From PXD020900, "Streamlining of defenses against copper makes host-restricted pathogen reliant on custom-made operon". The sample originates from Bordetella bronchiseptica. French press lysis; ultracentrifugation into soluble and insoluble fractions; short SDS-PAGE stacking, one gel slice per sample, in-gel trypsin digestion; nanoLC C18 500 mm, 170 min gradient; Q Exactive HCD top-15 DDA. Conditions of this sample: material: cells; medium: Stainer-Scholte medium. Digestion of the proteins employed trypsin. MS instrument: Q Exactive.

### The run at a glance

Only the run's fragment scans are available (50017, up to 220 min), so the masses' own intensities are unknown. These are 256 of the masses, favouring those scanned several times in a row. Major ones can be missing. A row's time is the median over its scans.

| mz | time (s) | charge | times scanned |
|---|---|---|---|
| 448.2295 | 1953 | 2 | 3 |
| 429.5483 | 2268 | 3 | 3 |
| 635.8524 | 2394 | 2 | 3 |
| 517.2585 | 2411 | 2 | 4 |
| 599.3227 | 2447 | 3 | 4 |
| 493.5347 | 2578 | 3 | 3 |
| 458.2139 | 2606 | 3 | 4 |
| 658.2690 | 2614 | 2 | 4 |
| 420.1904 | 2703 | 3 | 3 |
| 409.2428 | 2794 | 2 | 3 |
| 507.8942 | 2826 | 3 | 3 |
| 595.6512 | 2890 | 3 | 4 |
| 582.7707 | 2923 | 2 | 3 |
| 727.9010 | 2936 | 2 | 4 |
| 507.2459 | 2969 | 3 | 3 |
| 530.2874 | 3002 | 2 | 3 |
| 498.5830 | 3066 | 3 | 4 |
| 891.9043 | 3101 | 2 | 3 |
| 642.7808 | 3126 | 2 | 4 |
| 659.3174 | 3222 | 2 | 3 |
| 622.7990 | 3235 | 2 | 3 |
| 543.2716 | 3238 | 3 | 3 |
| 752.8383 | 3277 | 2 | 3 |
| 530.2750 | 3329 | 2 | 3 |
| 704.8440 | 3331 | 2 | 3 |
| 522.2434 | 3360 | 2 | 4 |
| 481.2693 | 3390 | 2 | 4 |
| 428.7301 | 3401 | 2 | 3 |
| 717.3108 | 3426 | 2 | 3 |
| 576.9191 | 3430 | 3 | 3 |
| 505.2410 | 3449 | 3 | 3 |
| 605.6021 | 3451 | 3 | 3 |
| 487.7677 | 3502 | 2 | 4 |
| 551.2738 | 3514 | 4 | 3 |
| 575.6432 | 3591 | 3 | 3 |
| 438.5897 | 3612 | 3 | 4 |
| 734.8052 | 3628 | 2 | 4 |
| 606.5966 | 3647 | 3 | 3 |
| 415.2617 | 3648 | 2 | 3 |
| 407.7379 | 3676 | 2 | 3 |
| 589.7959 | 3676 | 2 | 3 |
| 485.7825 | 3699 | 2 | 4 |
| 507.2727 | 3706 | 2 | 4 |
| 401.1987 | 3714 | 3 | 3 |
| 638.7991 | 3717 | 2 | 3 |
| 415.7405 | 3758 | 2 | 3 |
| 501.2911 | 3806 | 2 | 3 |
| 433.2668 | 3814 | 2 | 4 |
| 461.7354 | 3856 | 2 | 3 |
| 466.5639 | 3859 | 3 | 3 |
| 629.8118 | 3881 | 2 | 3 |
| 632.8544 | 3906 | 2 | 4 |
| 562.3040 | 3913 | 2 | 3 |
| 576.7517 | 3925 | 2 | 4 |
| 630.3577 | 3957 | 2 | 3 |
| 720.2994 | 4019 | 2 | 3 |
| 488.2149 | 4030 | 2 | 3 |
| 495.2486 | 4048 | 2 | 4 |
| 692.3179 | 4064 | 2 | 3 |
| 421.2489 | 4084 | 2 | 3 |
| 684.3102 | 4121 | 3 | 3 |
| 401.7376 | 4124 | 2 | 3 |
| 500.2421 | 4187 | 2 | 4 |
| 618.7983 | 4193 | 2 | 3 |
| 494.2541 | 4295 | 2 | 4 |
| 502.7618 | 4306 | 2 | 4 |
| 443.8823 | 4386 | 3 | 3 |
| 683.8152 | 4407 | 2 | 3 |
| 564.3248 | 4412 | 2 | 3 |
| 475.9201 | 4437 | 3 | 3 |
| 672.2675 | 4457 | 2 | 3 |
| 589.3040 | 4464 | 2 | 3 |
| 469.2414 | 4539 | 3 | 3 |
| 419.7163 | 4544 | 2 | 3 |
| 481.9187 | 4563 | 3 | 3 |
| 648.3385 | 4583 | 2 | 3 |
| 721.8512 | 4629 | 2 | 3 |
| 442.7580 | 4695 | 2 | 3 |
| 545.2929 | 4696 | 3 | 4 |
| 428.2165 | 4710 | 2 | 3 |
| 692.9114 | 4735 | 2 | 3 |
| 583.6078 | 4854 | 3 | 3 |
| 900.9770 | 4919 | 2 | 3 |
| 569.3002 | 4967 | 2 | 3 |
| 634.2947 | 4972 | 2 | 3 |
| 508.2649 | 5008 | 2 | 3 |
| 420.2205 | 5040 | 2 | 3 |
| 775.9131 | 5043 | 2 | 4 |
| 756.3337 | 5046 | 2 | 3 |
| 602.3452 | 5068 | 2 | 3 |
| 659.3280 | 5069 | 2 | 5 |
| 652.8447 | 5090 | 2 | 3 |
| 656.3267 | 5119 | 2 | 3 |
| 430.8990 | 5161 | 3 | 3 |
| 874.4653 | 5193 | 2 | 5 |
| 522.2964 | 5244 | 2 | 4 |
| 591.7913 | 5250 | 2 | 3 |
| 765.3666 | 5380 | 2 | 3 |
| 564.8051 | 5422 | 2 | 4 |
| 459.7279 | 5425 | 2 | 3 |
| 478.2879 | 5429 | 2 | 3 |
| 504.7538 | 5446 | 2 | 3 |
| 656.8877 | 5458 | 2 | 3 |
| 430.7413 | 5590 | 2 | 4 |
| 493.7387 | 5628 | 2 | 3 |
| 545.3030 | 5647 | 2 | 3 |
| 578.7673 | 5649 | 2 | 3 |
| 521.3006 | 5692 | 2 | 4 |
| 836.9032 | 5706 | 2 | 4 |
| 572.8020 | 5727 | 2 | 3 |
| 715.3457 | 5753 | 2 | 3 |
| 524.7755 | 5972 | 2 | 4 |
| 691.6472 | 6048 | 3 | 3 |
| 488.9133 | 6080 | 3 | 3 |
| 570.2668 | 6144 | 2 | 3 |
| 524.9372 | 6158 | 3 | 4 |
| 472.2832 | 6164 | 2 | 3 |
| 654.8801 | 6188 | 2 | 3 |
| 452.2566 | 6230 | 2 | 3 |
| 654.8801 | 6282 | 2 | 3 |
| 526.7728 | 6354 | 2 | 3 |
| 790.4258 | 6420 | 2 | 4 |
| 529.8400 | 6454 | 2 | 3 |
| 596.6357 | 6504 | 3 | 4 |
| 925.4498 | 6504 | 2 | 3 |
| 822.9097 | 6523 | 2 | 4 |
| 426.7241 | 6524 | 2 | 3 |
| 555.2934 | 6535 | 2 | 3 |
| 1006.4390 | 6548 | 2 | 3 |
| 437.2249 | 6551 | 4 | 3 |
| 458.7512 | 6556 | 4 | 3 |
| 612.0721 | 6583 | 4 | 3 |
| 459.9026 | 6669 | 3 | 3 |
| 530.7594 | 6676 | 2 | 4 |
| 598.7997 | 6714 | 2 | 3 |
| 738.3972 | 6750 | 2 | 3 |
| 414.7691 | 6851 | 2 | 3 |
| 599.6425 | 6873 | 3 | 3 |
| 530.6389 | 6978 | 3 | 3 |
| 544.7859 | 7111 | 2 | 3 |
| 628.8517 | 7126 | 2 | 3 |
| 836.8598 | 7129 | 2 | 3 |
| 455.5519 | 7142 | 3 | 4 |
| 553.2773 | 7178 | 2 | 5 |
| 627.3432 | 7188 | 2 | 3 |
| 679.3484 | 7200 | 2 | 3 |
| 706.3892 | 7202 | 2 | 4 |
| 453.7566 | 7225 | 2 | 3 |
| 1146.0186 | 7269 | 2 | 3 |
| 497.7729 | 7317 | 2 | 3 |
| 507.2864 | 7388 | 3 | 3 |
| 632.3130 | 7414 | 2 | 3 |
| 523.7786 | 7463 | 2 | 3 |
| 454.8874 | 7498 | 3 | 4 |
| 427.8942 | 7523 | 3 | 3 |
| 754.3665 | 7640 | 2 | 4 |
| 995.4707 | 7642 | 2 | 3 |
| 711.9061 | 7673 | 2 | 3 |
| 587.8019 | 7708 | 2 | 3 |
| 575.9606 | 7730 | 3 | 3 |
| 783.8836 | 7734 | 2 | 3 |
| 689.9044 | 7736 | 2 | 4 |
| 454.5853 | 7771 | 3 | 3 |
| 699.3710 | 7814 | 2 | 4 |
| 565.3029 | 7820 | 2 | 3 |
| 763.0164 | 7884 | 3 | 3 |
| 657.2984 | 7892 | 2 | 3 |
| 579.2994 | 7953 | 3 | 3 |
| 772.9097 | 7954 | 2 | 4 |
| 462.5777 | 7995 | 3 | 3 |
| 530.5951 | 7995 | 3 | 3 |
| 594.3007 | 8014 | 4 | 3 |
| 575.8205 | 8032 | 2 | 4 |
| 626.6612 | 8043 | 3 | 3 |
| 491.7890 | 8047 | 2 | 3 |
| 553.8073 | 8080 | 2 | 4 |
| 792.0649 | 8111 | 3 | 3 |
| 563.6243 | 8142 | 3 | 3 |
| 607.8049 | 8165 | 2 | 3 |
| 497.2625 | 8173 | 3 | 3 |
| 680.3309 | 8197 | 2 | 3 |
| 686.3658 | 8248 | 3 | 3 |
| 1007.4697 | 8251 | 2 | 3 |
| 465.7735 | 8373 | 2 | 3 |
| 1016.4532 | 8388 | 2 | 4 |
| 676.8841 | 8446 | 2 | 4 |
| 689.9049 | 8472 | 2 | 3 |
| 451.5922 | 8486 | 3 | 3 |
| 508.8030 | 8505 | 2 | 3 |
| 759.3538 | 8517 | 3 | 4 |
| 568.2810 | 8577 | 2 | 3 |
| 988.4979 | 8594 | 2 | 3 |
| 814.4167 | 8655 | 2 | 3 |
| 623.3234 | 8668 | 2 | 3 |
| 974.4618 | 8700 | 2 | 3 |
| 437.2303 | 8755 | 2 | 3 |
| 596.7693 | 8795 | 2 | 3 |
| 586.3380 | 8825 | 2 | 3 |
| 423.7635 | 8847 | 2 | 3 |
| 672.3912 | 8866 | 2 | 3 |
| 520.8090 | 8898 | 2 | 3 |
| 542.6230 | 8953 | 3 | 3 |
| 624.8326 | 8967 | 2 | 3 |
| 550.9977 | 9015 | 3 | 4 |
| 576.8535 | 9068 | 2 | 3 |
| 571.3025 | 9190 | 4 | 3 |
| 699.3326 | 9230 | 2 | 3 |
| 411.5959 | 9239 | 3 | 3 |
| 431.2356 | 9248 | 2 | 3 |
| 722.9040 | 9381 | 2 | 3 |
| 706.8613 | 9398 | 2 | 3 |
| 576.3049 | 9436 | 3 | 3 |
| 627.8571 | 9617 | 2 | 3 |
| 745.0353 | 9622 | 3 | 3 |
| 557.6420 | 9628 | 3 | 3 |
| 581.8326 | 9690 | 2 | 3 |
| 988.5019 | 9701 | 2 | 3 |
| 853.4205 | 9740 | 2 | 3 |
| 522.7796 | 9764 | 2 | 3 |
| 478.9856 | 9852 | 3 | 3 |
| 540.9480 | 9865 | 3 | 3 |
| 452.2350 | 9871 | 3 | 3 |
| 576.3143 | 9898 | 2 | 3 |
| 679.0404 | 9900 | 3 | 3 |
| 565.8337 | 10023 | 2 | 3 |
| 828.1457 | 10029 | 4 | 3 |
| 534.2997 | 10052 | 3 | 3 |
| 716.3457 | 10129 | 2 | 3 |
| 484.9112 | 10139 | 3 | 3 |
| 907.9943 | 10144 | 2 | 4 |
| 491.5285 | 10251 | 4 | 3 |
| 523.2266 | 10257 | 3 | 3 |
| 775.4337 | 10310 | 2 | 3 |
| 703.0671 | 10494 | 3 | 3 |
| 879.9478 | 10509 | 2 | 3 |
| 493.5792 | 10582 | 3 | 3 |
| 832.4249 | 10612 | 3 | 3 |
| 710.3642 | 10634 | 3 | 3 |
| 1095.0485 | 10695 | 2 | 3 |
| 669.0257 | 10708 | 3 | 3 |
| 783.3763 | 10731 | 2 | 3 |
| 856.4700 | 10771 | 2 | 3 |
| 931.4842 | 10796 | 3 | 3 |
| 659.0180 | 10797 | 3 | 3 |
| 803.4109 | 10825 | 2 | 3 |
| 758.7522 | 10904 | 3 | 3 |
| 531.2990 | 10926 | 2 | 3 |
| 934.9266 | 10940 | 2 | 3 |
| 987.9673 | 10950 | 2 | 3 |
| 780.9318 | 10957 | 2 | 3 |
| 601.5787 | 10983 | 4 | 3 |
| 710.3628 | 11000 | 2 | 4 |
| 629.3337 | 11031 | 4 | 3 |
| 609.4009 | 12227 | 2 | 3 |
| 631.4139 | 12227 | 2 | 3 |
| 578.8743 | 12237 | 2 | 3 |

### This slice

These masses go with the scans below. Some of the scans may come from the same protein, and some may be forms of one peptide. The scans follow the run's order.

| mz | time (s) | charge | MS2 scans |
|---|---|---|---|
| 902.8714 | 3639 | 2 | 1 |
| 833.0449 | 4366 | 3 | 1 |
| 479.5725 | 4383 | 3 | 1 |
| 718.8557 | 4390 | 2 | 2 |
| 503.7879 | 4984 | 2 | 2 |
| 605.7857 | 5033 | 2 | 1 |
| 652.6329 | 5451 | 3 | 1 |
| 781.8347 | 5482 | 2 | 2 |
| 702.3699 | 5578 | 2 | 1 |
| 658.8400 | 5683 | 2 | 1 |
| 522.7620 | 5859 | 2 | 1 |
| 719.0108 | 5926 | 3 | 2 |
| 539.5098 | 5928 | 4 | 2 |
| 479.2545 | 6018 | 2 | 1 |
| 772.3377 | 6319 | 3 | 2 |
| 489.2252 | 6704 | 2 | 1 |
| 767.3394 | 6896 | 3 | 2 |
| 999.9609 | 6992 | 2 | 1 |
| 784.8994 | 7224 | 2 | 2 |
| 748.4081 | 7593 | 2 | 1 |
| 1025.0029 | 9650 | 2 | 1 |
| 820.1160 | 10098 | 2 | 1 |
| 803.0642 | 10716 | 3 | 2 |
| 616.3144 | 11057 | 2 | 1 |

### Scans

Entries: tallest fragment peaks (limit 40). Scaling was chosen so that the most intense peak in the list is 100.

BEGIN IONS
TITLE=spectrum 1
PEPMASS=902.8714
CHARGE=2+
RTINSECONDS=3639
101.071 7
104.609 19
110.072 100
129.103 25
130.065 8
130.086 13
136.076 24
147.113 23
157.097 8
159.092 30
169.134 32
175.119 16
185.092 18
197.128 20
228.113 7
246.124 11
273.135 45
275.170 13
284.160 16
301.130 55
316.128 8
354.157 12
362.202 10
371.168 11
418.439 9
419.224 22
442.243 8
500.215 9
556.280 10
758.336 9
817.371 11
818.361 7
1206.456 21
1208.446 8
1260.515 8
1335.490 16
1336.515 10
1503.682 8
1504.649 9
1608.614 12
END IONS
Best hit: VPSWENC[Carbamidomethyl]DTC[Carbamidomethyl]HGSGAK
Match confidence: almost certain, 99%
Source protein: Chaperone protein DnaJ (dnaJ, Q7WGI5)
Peak annotations: 110.07: immonium H, 129.10: y1-18, 130.09: y1-17, 147.11: y1, 157.10: int PS-28, 159.09: immonium W, 169.13: a2, 185.09: int PS, 197.13: b2, 275.17: y3, 284.16: b3, 316.13: int WE, 362.20: y4, 371.17: int PSW, 419.22: y5, 500.22: int PSWE, 556.28: y6, 1206.46: y11, 1335.49: y12, 1608.61: y14

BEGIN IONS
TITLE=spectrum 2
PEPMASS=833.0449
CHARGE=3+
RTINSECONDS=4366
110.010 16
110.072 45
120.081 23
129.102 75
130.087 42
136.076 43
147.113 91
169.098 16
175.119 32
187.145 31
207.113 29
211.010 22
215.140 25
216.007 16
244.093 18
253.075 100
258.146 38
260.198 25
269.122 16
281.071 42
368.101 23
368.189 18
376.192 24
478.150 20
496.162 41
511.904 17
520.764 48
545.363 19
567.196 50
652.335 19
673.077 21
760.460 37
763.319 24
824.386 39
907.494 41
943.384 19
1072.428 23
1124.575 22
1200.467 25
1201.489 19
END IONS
Best hit: unknown

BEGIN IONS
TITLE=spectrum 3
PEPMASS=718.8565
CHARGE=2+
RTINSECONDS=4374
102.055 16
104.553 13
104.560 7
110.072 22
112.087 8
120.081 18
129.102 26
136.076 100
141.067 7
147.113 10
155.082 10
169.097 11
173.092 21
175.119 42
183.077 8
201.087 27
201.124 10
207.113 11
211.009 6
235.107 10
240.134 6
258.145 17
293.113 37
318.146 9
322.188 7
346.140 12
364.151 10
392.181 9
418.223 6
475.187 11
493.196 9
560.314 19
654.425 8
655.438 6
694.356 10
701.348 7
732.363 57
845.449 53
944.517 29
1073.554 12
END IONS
Best hit: EAYEVLGDEQKR
Match confidence: almost certain, 99%
Source protein: Chaperone protein DnaJ (dnaJ, Q7WGI5)
Peak annotations: 102.06: a1, 112.09: immonium R-17, 136.08: immonium Y, 173.09: a2, 175.12: y1, 183.08: b2-18, 201.09: b2, 207.11: int AY-28, 235.11: int AY, 293.11: int YE, 346.14: b3-18, 364.15: b3, 392.18: int YEV, 475.19: b4-18, 493.20: b4, 560.31: y4, 732.36: y6, 845.45: y7, 944.52: y8, 1073.55: y9

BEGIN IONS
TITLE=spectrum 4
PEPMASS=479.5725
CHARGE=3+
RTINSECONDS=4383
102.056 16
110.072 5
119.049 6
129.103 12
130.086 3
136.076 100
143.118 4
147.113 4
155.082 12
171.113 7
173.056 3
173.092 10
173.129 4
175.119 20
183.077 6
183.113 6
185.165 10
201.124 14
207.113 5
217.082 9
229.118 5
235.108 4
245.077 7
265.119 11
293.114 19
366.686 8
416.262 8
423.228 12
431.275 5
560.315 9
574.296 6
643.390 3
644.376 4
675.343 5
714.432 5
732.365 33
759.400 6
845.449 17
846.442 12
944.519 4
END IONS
Same neutral mass as scan 3, at another charge and at about the same time. The peaks in common include scan 3's y1, y4, y6, y7 and y8.
Best hit: EAYEVLGDEQKR
Match confidence: almost certain, 99%
Source protein: Chaperone protein DnaJ (dnaJ, Q7WGI5)
Peak annotations: 102.06: a1, 136.08: immonium Y, 143.12: int LG-28, 171.11: int LG, 173.06: int GD, 173.09: a2, 175.12: y1, 183.08: b2-18, 201.12: int EV-28, 207.11: int AY-28, 217.08: int DE-28, 229.12: int EV, 235.11: int AY, 245.08: int DE, 265.12: int YE-28, 293.11: int YE, 366.69: y6^2+, 423.23: y7^2+, 431.28: y3, 560.32: y4, 675.34: y5, 732.37: y6, 845.45: y7, 944.52: y8

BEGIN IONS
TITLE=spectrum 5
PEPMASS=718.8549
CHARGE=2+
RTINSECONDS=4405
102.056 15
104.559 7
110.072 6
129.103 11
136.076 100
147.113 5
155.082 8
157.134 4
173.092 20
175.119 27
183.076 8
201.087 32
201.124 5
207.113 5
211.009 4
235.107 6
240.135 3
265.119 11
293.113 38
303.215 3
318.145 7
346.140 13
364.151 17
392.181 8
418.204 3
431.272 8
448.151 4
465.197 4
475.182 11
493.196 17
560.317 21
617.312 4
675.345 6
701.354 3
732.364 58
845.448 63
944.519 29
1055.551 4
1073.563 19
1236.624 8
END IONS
Same neutral mass as scan 4, at another charge and at about the same time. Shared peaks include that scan's y1, y3, y4, y5, y6, y7 and y8.
Best hit: EAYEVLGDEQKR
Match confidence: almost certain, 99%
Source protein: Chaperone protein DnaJ (dnaJ, Q7WGI5)
Peak annotations: 102.06: a1, 136.08: immonium Y, 173.09: a2, 175.12: y1, 183.08: b2-18, 201.09: b2, 207.11: int AY-28, 235.11: int AY, 265.12: int YE-28, 293.11: int YE, 303.22: y2, 346.14: b3-18, 364.15: b3, 392.18: int YEV, 431.27: y3, 465.20: a4, 475.18: b4-18, 493.20: b4, 560.32: y4, 675.35: y5, 732.36: y6, 845.45: y7, 944.52: y8, 1055.55: y9-18, 1073.56: y9, 1236.62: y10

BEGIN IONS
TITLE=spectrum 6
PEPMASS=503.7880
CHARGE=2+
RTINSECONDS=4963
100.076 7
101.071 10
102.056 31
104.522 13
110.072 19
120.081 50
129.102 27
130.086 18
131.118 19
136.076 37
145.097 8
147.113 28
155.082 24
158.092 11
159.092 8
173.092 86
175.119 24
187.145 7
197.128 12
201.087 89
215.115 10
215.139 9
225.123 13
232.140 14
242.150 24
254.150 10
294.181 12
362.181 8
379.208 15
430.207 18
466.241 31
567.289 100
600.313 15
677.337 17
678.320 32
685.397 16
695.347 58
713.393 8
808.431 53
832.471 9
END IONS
Best hit: NVLITSFGR
Match confidence: highly likely, 90%
Next best: RTGDIGLFK [less likely, 5%]
Source protein: AMP-binding enzyme (L490_5222, A0ABR4RG71)
Peak annotations under the best match: 120.08: immonium F, 158.09: y1-17, 175.12: y1, 215.12: y2-17, 232.14: y2, 362.18: y3-17, 379.21: y3, 466.24: y4, 567.29: y5

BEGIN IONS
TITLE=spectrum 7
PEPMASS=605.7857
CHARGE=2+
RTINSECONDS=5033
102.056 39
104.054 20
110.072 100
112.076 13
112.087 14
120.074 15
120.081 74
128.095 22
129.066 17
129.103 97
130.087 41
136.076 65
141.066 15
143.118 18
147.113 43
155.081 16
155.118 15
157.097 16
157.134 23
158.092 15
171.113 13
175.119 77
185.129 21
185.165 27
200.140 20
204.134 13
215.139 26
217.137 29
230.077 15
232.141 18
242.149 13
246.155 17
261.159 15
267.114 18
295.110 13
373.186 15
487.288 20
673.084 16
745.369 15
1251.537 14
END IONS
Best hit: unknown

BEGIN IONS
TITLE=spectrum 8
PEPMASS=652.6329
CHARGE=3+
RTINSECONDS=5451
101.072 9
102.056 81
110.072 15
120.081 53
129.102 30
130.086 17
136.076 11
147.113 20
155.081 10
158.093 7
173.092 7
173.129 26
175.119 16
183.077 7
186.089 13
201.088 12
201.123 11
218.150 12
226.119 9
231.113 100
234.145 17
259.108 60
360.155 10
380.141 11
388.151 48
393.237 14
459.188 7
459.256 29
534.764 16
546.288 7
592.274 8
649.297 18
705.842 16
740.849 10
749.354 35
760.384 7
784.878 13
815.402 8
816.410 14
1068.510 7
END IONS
Best hit: [Gln->pyro-Glu]-QFEASLNDGGDRHSPQSK
Match confidence: almost certain, 99%
Source protein: Chaperone protein DnaJ (dnaJ, Q7WGI5)
Peak annotations: 101.07: immonium Q, 102.06: immonium E, 110.07: immonium H, 120.08: immonium F, 129.10: y1-18, 130.09: y1-17, 147.11: y1, 173.09: y3-17^2+, 173.13: int SL-28, 183.08: int EA-18, 201.09: int EA, 201.12: int SL, 226.12: int PQ, 231.11: a2, 234.15: y2, 259.11: b2, 360.16: a3, 388.15: b3, 459.19: b4, 459.26: y4, 534.76: y10^2+, 546.29: y5, 592.27: y11^2+, 649.30: y12^2+, 705.84: y13^2+, 740.85: y14-17^2+, 749.35: y14^2+, 784.88: y15^2+, 1068.51: y10

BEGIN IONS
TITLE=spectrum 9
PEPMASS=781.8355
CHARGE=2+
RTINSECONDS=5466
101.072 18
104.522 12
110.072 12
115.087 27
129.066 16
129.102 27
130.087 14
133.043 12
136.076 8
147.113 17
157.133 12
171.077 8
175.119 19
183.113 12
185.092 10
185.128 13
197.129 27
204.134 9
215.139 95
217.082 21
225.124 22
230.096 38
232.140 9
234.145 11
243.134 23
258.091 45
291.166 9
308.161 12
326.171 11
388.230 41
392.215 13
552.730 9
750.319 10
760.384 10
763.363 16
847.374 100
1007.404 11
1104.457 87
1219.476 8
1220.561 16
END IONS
Best hit: EITDPC[Carbamidomethyl]PSC[Carbamidomethyl]DGVGR
Match confidence: almost certain, 99%
Source protein: Chaperone protein DnaJ (dnaJ, Q7WGI5)
Peak annotations: 133.04: immonium C(cam), 175.12: y1, 185.09: int PS, 215.14: a2, 217.08: int TD, 225.12: b2-18, 230.10: int PC[Carbamidomethyl]-28, 232.14: y2, 243.13: b2, 258.09: int PC[Carbamidomethyl], 326.17: b3-18, 388.23: y4, 552.73: y10^2+, 750.32: y7, 847.37: y8, 1007.40: y9, 1104.46: y10, 1219.48: y11

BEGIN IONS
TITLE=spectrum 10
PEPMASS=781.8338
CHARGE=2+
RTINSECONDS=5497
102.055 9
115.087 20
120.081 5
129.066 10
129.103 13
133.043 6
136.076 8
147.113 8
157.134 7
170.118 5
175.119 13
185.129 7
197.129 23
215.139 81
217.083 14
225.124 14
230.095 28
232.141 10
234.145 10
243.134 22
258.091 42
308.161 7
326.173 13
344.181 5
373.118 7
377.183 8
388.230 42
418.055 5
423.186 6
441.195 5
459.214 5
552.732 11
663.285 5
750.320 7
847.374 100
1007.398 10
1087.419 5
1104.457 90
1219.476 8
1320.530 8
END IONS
Same precursor as scan 9. Recurring here: that scan's y2, y4, y7, y8, y9, y10, y10^2+ and y11.
Best hit: EITDPC[Carbamidomethyl]PSC[Carbamidomethyl]DGVGR
Match confidence: almost certain, 99%
Source protein: Chaperone protein DnaJ (dnaJ, Q7WGI5)
Peak annotations: 102.06: a1, 133.04: immonium C(cam), 175.12: y1, 215.14: a2, 217.08: int TD, 225.12: b2-18, 230.10: int PC[Carbamidomethyl]-28, 232.14: y2, 243.13: b2, 258.09: int PC[Carbamidomethyl], 326.17: b3-18, 344.18: b3, 373.12: int DPC[Carbamidomethyl], 388.23: y4, 441.20: b4-18, 552.73: y10^2+, 663.29: y6, 750.32: y7, 847.37: y8, 1007.40: y9, 1104.46: y10, 1219.48: y11, 1320.53: y12

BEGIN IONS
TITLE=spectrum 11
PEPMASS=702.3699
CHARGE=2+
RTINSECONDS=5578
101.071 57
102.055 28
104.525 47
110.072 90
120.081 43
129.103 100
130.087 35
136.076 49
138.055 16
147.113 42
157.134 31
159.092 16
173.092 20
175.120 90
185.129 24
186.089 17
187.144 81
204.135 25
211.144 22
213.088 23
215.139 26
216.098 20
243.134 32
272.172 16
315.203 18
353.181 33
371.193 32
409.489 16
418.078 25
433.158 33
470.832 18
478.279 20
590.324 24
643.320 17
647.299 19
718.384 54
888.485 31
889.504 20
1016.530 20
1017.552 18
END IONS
Best hit: unassigned

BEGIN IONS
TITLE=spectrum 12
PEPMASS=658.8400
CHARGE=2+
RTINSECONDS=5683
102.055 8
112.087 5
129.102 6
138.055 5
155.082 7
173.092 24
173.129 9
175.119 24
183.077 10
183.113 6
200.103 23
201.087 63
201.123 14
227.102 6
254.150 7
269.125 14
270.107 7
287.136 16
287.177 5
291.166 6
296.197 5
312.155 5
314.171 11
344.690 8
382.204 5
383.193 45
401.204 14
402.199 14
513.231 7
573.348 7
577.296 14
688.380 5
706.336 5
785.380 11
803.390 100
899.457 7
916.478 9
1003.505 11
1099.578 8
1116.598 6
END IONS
Best hit: AEISIPEGTQSGK
Match confidence: almost certain, 99%
Source protein: Chaperone protein DnaJ (dnaJ, Q7WGI5)
Peak annotations: 102.06: immonium E, 129.10: y1-18, 173.09: a2, 173.13: int IS-28, 183.08: b2-18, 183.11: int IS-18, 201.09: b2, 201.12: int IS, 227.10: int PE, 269.13: int GTQ-18, 287.14: int GTQ, 291.17: y3, 314.17: b3, 383.19: b4-18, 401.20: b4, 402.20: y8^2+, 513.23: int PEGTQ, 577.30: y6, 706.34: y7, 785.38: y8-18, 803.39: y8, 899.46: y9-17, 916.48: y9, 1003.51: y10, 1116.60: y11

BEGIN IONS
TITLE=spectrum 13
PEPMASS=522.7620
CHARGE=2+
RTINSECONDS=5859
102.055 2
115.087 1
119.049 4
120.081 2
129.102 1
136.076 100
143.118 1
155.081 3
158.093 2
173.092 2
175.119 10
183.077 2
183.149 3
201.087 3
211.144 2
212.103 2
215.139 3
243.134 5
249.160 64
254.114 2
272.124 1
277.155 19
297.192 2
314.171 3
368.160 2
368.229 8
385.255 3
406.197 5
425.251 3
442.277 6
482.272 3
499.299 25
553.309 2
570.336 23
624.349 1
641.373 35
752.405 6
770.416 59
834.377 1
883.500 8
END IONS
Best hit: IPAGIDDGMR
Match confidence: about even, 60%
Source protein: Chaperone protein DnaJ (dnaJ, Q7WGI5), if the peptide is right
Peak annotations: 158.09: y1-17, 175.12: y1, 183.15: a2, 211.14: b2, 834.38: y8

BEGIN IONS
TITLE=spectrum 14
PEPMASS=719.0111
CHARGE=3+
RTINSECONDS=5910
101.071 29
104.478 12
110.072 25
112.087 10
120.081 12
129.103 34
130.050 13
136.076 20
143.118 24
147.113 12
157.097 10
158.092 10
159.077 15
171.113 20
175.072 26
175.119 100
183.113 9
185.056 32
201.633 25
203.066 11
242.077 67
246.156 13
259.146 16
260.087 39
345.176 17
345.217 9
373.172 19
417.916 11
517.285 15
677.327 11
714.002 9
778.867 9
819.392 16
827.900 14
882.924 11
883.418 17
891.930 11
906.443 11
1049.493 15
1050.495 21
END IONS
Best hit: DSGLQVQYRPYSEDDARR
Match confidence: highly likely, 90%
Source protein: 3-beta hydroxysteroid dehydrogenase/isomerase family protein (L490_4978, A0ABR4RIZ2)
Peak annotations: 101.07: immonium Q, 112.09: immonium R-17, 136.08: immonium Y, 143.12: int GL-28, 158.09: y1-17, 171.11: int GL, 175.07: a2, 175.12: y1, 185.06: b2-18, 201.63: y3^2+, 203.07: b2, 242.08: b3-18, 259.15: y4^2+, 260.09: b3, 345.18: a4, 373.17: b4, 517.29: y4, 819.39: y13-17^2+, 827.90: y13^2+, 882.92: y14-18^2+, 883.42: y14-17^2+, 891.93: y14^2+

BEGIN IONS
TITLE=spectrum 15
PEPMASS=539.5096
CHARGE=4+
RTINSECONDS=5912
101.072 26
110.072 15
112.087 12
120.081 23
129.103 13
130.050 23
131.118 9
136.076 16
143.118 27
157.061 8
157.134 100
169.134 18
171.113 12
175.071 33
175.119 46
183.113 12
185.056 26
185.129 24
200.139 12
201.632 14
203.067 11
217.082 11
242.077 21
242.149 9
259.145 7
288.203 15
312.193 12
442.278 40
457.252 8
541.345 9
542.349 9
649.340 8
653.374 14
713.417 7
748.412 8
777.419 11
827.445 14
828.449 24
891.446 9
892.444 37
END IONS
The same neutral mass as scan 14, in a different charge state and at about the same time. Recurring here: scan 14's b2, y1, y3^2+ and y4^2+.
Best hit: DSGLQVQYRPYSEDDARR
Match confidence: about even, 60%
Source protein: 3-beta hydroxysteroid dehydrogenase/isomerase family protein (L490_4978, A0ABR4RIZ2), if the peptide is right
Peak annotations: 101.07: immonium Q, 112.09: immonium R-17, 136.08: immonium Y, 175.07: a2, 175.12: y1, 185.06: b2-18, 201.63: y3^2+, 203.07: b2, 242.08: b3-18, 259.15: y4^2+

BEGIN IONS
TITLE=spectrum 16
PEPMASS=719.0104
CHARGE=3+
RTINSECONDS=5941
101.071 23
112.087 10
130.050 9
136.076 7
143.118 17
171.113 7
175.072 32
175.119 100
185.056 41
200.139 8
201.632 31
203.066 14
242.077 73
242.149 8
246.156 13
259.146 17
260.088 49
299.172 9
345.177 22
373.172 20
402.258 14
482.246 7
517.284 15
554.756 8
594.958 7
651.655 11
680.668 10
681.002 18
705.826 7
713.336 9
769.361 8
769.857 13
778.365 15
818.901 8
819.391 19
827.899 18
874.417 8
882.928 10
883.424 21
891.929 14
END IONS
The same precursor as scan 14. Recurring here: that scan's b3, b4, y1, y3^2+, y4, y4^2+, y13^2+ and y14^2+.
Best hit: DSGLQVQYRPYSEDDARR
Match confidence: almost certain, 99%
Source protein: 3-beta hydroxysteroid dehydrogenase/isomerase family protein (L490_4978, A0ABR4RIZ2)
Peak annotations: 101.07: immonium Q, 112.09: immonium R-17, 136.08: immonium Y, 143.12: int GL-28, 171.11: int GL, 175.07: a2, 175.12: y1, 185.06: b2-18, 201.63: y3^2+, 203.07: b2, 242.08: b3-18, 242.15: int LQ, 259.15: y4^2+, 260.09: b3, 299.17: int GLQ, 345.18: a4, 373.17: b4, 402.26: y3, 517.28: y4, 554.76: y9^2+, 651.66: y16^3+, 680.67: y17^3+, 681.00: y17^3+ isotope, 705.83: y11-17^2+, 713.34: parent-17^3+, 769.36: y12-18^2+, 769.86: y12-17^2+, 778.37: y12^2+, 818.90: y13-18^2+, 819.39: y13-17^2+, 827.90: y13^2+, 882.93: y14-18^2+, 883.42: y14-17^2+, 891.93: y14^2+

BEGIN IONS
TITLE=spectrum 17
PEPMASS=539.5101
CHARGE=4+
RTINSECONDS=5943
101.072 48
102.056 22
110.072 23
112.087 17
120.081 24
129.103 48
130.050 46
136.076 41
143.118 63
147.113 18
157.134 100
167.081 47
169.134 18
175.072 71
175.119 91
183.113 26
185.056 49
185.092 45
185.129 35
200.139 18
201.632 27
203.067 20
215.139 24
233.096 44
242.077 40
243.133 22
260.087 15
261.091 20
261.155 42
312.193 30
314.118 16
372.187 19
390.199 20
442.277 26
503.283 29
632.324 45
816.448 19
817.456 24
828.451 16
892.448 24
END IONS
The same neutral mass as scan 14, at another charge. The peaks in common include that scan's b2, b3, y1 and y3^2+.
Best hit: DSGLQVQYRPYSEDDARR
Match confidence: about even, 60%
Source protein: 3-beta hydroxysteroid dehydrogenase/isomerase family protein (L490_4978, A0ABR4RIZ2), if the peptide is right
Peak annotations: 101.07: immonium Q, 102.06: immonium E, 112.09: immonium R-17, 136.08: immonium Y, 175.07: a2, 175.12: y1, 185.06: b2-18, 201.63: y3^2+, 203.07: b2, 242.08: b3-18, 260.09: b3

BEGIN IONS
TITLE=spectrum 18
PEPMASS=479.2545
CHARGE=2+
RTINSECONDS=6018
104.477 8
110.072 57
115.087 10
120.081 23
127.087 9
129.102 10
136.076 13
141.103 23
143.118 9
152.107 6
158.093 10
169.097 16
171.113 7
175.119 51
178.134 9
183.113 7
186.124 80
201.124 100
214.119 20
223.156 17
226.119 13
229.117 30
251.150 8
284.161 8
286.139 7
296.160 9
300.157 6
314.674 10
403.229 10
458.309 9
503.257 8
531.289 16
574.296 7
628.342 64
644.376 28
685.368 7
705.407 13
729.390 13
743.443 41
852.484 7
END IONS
Best hit: DLTPQLDR
Match confidence: almost certain, 99%
Source protein: Arylsulfatase (L490_0641, A0ABR4RLQ7)
Peak annotations: 158.09: y1-17, 175.12: y1, 201.12: a2, 229.12: b2, 314.67: y5^2+, 403.23: y3, 531.29: y4, 628.34: y5, 729.39: y6

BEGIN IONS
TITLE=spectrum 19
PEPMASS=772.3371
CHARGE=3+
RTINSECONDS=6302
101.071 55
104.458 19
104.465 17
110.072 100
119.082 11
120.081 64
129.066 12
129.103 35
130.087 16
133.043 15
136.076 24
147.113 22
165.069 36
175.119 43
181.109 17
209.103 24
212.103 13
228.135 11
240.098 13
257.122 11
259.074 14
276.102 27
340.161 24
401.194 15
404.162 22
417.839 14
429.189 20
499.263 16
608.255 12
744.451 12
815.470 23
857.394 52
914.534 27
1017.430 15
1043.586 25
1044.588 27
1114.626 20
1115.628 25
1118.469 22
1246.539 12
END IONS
Best hit: M[Oxidation]QQGFFSVQQTC[Carbamidomethyl]PTC[Carbamidomethyl]HGTGK
Match confidence: highly likely, 90%
Source protein: Chaperone protein DnaJ (dnaJ, Q7WGI5)
Peak annotations: 101.07: immonium Q, 110.07: immonium H, 120.08: immonium F, 129.10: y1-18, 130.09: y1-17, 133.04: immonium C(cam), 147.11: y1, 212.10: b2-64, 228.14: int VQ, 259.07: b2-17, 276.10: b2, 340.16: b3-64, 404.16: b3, 499.26: y5, 608.26: b5, 857.39: y8, 1017.43: y9, 1118.47: y10, 1246.54: y11
Another precursor seems to contribute: GYAHAEVALSAGIQR, charge 2, m/z 771.91; its peaks: 175.12: y1, 429.19: b4, 815.47: y8, 1043.59: y10, 1114.63: y11

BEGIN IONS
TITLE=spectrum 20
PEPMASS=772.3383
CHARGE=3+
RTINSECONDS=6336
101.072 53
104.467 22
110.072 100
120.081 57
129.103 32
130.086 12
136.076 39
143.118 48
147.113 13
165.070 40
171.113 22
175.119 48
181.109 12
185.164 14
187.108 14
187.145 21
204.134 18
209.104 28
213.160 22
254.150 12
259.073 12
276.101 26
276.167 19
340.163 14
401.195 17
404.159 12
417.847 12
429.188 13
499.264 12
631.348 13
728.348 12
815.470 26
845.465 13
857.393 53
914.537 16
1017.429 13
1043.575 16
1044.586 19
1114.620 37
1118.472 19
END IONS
The same precursor as scan 19. Recurring here: that scan's b2, b3, y1, y5, y8, y9 and y10.
Best hit: M[Oxidation]QQGFFSVQQTC[Carbamidomethyl]PTC[Carbamidomethyl]HGTGK
Match confidence: highly likely, 90%
Source protein: Chaperone protein DnaJ (dnaJ, Q7WGI5)
Peak annotations: 101.07: immonium Q, 110.07: immonium H, 120.08: immonium F, 129.10: y1-18, 130.09: y1-17, 147.11: y1, 187.11: y2-17, 204.13: y2, 259.07: b2-17, 276.10: b2, 340.16: b3-64, 404.16: b3, 499.26: y5, 857.39: y8, 1017.43: y9, 1118.47: y10

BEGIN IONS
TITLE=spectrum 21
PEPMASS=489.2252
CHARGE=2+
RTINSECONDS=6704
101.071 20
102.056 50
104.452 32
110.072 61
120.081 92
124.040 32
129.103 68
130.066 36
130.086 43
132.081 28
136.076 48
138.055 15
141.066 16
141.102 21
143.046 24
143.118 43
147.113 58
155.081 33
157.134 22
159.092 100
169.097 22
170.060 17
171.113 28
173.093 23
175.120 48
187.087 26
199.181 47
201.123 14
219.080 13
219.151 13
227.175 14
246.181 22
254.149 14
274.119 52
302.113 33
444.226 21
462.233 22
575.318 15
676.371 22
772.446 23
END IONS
Best hit: unassigned

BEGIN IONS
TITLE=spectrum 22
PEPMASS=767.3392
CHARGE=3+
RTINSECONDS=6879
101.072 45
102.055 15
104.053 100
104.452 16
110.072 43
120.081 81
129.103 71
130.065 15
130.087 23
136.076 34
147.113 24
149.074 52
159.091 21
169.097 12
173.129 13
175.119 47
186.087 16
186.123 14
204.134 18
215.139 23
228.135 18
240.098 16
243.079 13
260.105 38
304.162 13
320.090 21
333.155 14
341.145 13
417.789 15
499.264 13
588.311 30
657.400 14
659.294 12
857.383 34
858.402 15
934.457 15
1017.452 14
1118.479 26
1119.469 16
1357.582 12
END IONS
Best hit: MQQGFFSVQQTC[Carbamidomethyl]PTC[Carbamidomethyl]HGTGK via the M+1 peak
Match confidence: highly likely, 85%
Source protein: Chaperone protein DnaJ (dnaJ, Q7WGI5)
Peak annotations: 101.07: immonium Q, 104.05: immonium M, 110.07: immonium H, 120.08: immonium F, 129.10: y1-18, 130.09: y1-17, 147.11: y1, 186.09: int QG, 186.12: y2-18, 204.13: y2, 228.14: int VQ, 243.08: b2-17, 260.11: b2, 333.16: int QGF, 499.26: y5, 659.29: y6, 857.38: y8, 1118.48: y10, 1357.58: y12-17

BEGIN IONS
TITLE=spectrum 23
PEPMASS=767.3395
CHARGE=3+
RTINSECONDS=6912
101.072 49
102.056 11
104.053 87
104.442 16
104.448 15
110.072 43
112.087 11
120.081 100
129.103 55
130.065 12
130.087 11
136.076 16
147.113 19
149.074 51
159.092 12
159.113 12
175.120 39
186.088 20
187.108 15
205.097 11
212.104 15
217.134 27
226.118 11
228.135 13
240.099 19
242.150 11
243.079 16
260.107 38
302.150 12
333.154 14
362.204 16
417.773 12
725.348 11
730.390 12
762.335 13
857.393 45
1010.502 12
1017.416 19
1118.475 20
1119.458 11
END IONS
Best hit: MQQGFFSVQQTC[Carbamidomethyl]PTC[Carbamidomethyl]HGTGK via the M+1 peak
Match confidence: highly likely, 85%
Source protein: Chaperone protein DnaJ (dnaJ, Q7WGI5)
Peak annotations: 101.07: immonium Q, 104.05: immonium M, 110.07: immonium H, 120.08: immonium F, 129.10: y1-18, 130.09: y1-17, 147.11: y1, 186.09: int QG, 187.11: y2-17, 205.10: int GF, 228.14: int VQ, 243.08: b2-17, 260.11: b2, 333.15: int QGF, 362.20: y4, 857.39: y8, 1118.48: y10

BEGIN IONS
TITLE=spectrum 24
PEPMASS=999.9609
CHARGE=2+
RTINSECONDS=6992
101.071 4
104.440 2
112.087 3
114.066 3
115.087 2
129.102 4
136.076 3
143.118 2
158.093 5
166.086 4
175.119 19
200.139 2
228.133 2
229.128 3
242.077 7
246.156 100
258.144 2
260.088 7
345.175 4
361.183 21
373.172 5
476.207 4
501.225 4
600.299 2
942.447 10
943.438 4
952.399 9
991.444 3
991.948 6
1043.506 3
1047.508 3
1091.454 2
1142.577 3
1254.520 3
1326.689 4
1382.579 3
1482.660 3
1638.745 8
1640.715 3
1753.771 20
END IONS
Compared with scan 16, the neutral mass is about 156.10 Da lighter. Shared peaks include scan 16's b3, b4 and y1. Moved by the same mass: that scan's y3 to 246.16 (y2 here), y4 to 361.18 (y3 here).
Best hit: DSGLQVQYRPYSEDDAR
Match confidence: almost certain, 99%
Source protein: 3-beta hydroxysteroid dehydrogenase/isomerase family protein (L490_4978, A0ABR4RIZ2)
Peak annotations: 101.07: immonium Q, 112.09: immonium R-17, 136.08: immonium Y, 158.09: y1-17, 175.12: y1, 200.14: int QV-28, 228.13: int QV, 229.13: y2-17, 242.08: b3-18, 246.16: y2, 258.14: int SGL, 260.09: b3, 345.18: a4, 361.18: y3, 373.17: b4, 476.21: y4, 600.30: b6, 942.45: y16^2+, 952.40: y8, 991.44: parent-17^2+, 991.95: parent-17^2+ isotope, 1638.75: b14, 1753.77: b15

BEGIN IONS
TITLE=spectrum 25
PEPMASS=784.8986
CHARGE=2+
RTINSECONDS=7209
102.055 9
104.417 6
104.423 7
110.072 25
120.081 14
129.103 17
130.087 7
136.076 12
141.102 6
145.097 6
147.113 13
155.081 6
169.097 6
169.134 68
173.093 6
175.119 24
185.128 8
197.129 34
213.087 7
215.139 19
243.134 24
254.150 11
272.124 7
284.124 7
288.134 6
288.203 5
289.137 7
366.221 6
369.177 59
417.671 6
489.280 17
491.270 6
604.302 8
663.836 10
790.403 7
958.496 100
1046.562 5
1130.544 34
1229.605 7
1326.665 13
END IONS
Best hit: IEPVGDPASVDNTVR
Match confidence: almost certain, 99%
Source protein: Arylsulfatase (L490_0641, A0ABR4RLQ7)
Peak annotations: 102.06: immonium E, 141.10: int PA-28, 169.10: int PA, 169.13: int PV-28, 175.12: y1, 197.13: int PV, 213.09: int DP, 215.14: a2, 243.13: b2, 254.15: int PVG, 272.12: int VGD, 284.12: int DPA, 369.18: int PVGD, 489.28: y4, 604.30: y5, 663.84: y13^2+, 790.40: y7, 958.50: y9, 1130.54: y11, 1229.61: y12, 1326.67: y13

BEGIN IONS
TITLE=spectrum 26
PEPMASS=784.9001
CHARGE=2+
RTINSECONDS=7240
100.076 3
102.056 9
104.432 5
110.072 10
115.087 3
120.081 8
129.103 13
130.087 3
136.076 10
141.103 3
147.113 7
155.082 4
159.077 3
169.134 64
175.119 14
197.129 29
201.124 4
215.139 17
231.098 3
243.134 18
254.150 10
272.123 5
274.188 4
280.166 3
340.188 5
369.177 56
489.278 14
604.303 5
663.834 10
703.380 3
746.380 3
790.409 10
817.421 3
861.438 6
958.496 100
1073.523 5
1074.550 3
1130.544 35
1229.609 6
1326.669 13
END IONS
Same precursor as scan 25. Shared peaks include scan 25's y4, y5, y7, y9, y11, y12, y13 and y13^2+.
Best hit: IEPVGDPASVDNTVR
Match confidence: almost certain, 99%
Source protein: Arylsulfatase (L490_0641, A0ABR4RLQ7)
Peak annotations: 102.06: immonium E, 159.08: int AS, 169.13: int PV-28, 175.12: y1, 197.13: int PV, 201.12: int TV, 215.14: a2, 243.13: b2, 254.15: int PVG, 272.12: int VGD, 274.19: y2, 340.19: b3, 369.18: int PVGD, 489.28: y4, 604.30: y5, 663.83: y13^2+, 703.38: y6, 790.41: y7, 861.44: y8, 958.50: y9, 1073.52: y10, 1130.54: y11, 1229.61: y12, 1326.67: y13

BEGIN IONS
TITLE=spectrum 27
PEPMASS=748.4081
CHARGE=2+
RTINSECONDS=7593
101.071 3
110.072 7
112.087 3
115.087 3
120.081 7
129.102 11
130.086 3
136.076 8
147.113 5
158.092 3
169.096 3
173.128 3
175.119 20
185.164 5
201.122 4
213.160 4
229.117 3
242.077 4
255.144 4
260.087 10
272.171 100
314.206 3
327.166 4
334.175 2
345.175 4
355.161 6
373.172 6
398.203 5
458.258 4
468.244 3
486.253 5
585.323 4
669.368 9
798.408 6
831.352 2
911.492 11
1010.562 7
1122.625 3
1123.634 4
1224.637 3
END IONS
Best hit: GDSLLVIEPGKDPR
Match confidence: almost certain, 99%
Source protein: Arylsulfatase (L490_0641, A0ABR4RLQ7)
Peak annotations: 112.09: immonium R-17, 158.09: y1-17, 173.13: int SL-28, 175.12: y1, 185.16: int LV-28, 201.12: int SL, 213.16: int LV, 242.08: b3-18, 255.14: y2-17, 260.09: b3, 272.17: y2, 314.21: int SLL, 345.18: a4, 355.16: b4-18, 373.17: b4, 398.20: int PGKD, 458.26: a5, 468.24: b5-18, 486.25: b5, 585.32: b6, 669.37: y6, 798.41: y7, 911.49: y8, 1010.56: y9, 1224.64: b12

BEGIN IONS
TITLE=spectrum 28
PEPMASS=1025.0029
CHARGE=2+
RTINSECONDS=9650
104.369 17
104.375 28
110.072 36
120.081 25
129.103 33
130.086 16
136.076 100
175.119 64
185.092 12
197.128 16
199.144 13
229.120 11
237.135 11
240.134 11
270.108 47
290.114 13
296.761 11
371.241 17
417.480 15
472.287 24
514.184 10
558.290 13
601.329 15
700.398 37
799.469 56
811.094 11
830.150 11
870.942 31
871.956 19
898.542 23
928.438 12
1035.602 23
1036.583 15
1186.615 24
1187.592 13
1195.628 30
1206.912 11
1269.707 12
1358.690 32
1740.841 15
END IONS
Best hit: GSYPGDLYC[Carbamidomethyl]HVVVETPVR via the M+1 peak
Match confidence: almost certain, 99%
Source protein: Chaperone protein DnaJ (dnaJ, Q7WGI5)
Peak annotations: 110.07: immonium H, 136.08: immonium Y, 175.12: y1, 197.13: int PV, 199.14: int VV, 229.12: int DL, 237.14: int HV, 270.11: int PGD, 290.11: b3-18, 371.24: y3, 472.29: y4, 601.33: y5, 700.40: y6, 799.47: y7, 870.94: y15^2+, 898.54: y8, 928.44: b17-18^2+, 1035.60: y9, 1195.63: y10, 1358.69: y11

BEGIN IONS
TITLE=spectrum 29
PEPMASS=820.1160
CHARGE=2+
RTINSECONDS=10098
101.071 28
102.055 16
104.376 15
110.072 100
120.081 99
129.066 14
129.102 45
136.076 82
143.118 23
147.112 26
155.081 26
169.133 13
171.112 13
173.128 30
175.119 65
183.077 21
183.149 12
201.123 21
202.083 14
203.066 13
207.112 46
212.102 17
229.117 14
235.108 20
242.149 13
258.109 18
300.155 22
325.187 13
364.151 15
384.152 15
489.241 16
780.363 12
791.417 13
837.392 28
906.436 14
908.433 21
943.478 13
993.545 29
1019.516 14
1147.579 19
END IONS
Best hit: no confident match

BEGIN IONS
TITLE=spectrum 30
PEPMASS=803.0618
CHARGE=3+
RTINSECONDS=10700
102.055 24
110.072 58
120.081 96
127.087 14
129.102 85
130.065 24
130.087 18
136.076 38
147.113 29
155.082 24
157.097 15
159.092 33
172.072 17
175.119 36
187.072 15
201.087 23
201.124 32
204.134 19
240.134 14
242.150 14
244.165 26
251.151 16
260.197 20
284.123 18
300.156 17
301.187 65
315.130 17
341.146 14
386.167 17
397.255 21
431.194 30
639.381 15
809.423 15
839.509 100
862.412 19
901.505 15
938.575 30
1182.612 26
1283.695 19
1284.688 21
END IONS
Best hit: SSGNGEPGINGGPPGDLYVEIHIK
Match confidence: highly likely, 90%
Source protein: Chaperone protein DnaJ (dnaJ, Q7WGI5)
Peak annotations: 102.06: immonium E, 110.07: immonium H, 129.10: y1-18, 130.09: y1-17, 136.08: immonium Y, 147.11: y1, 260.20: y2, 284.12: int GEP, 341.15: int GEPG, 397.26: y3, 639.38: y5, 901.51: y7, 1283.70: y11, 1284.69: y11 isotope

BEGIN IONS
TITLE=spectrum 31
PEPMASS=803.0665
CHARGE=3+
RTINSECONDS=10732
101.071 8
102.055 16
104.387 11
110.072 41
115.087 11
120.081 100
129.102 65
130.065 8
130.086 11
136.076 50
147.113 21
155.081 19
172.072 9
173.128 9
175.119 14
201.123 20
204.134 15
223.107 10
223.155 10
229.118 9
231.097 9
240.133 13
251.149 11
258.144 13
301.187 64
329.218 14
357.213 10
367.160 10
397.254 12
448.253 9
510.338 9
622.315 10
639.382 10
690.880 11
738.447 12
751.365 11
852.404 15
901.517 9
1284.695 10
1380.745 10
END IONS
The same precursor as scan 30. The peaks in common include that scan's y1, y3, y5 and y7.
Best hit: SSGNGEPGINGGPPGDLYVEIHIK
Match confidence: highly likely, 90%
Source protein: Chaperone protein DnaJ (dnaJ, Q7WGI5)
Peak annotations: 102.06: immonium E, 110.07: immonium H, 129.10: y1-18, 130.09: y1-17, 136.08: immonium Y, 147.11: y1, 367.16: int PPGD, 397.25: y3, 510.34: y4, 639.38: y5, 690.88: y12^2+, 738.45: y6, 901.52: y7, 1380.75: y12

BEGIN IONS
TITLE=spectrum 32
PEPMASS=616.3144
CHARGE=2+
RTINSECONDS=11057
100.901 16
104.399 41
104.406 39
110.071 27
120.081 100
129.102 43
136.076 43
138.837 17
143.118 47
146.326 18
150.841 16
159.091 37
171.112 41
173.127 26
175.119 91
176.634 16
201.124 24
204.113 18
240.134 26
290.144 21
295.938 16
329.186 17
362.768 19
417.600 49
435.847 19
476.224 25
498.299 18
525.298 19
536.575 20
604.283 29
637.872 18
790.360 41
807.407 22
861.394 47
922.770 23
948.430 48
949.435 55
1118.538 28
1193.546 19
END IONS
Best hit: LGLSAWQWDR
Match confidence: almost certain, 99%
Source protein: Arylsulfatase (L490_0641, A0ABR4RLQ7)
Peak annotations: 143.12: a2, 159.09: immonium W, 171.11: b2, 175.12: y1, 290.14: y2, 476.22: y3, 604.28: y4, 790.36: y5, 861.39: y6, 948.43: y7, 949.44: y7 isotope, 1118.54: y9

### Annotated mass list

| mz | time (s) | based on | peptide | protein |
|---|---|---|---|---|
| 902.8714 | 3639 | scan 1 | VPSWENC[Carbamidomethyl]DTC[Carbamidomethyl]HGSGAK | dnaJ |
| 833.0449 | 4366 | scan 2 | unassigned | - |
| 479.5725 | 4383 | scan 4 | EAYEVLGDEQKR | dnaJ |
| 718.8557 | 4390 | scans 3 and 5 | EAYEVLGDEQKR | dnaJ |
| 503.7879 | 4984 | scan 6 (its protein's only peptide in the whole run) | NVLITSFGR | AMP-binding enzyme (A0ABR4RG71) (rests on one peptide) |
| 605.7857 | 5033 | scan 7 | unassigned | - |
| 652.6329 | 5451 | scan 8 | [Gln->pyro-Glu]-QFEASLNDGGDRHSPQSK | dnaJ |
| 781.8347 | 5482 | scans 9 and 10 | EITDPC[Carbamidomethyl]PSC[Carbamidomethyl]DGVGR | dnaJ |
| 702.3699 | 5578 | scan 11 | unassigned | - |
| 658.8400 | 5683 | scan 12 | AEISIPEGTQSGK | dnaJ |
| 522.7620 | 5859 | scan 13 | IPAGIDDGMR (uncertain) | dnaJ, if the peptide is right |
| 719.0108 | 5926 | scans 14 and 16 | DSGLQVQYRPYSEDDARR | 3-beta hydroxysteroid dehydrogenase/isomerase family protein (A0ABR4RIZ2) |
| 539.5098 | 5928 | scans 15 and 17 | DSGLQVQYRPYSEDDARR (uncertain) | 3-beta hydroxysteroid dehydrogenase/isomerase family protein (A0ABR4RIZ2), if the peptide is right |
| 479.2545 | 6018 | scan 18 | DLTPQLDR | Arylsulfatase (A0ABR4RLQ7) |
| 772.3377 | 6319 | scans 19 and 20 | M[Oxidation]QQGFFSVQQTC[Carbamidomethyl]PTC[Carbamidomethyl]HGTGK | dnaJ |
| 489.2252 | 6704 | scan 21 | unassigned | - |
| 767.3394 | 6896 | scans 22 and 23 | MQQGFFSVQQTC[Carbamidomethyl]PTC[Carbamidomethyl]HGTGK via the M+1 peak | dnaJ |
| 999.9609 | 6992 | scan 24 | DSGLQVQYRPYSEDDAR | 3-beta hydroxysteroid dehydrogenase/isomerase family protein (A0ABR4RIZ2) |
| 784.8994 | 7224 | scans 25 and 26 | IEPVGDPASVDNTVR | Arylsulfatase (A0ABR4RLQ7) |
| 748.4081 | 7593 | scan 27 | GDSLLVIEPGKDPR | Arylsulfatase (A0ABR4RLQ7) |
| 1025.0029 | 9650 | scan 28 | GSYPGDLYC[Carbamidomethyl]HVVVETPVR via the M+1 peak | dnaJ |
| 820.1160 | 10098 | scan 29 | unassigned | - |
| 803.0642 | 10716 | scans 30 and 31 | SSGNGEPGINGGPPGDLYVEIHIK | dnaJ |
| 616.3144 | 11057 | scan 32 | LGLSAWQWDR | Arylsulfatase (A0ABR4RLQ7) |

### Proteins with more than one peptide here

- Scans 1, 3, 4, 5, 8, 9, 10, 12, 19, 20, 22, 23, 28, 30 and 31: 8 peptides of Chaperone protein DnaJ (dnaJ, Q7WGI5). These scans cover residues 52-63, 140-155, 174-207, 230-253, 291-303, 317-334 and 345-362 of its 373 residues. Scan 13 may belong here too.
- Scans 14, 16 and 24: 2 peptides of 3-beta hydroxysteroid dehydrogenase/isomerase family protein (L490_4978, A0ABR4RIZ2). These scans cover residues 266-283 of its 325 residues. Scans 15 and 17 may belong here too.
- Scans 18, 25, 26, 27 and 32: 4 peptides of Arylsulfatase (L490_0641, A0ABR4RLQ7). These scans cover residues 21-30, 293-300, 444-458 and 570-583 of its 631 residues.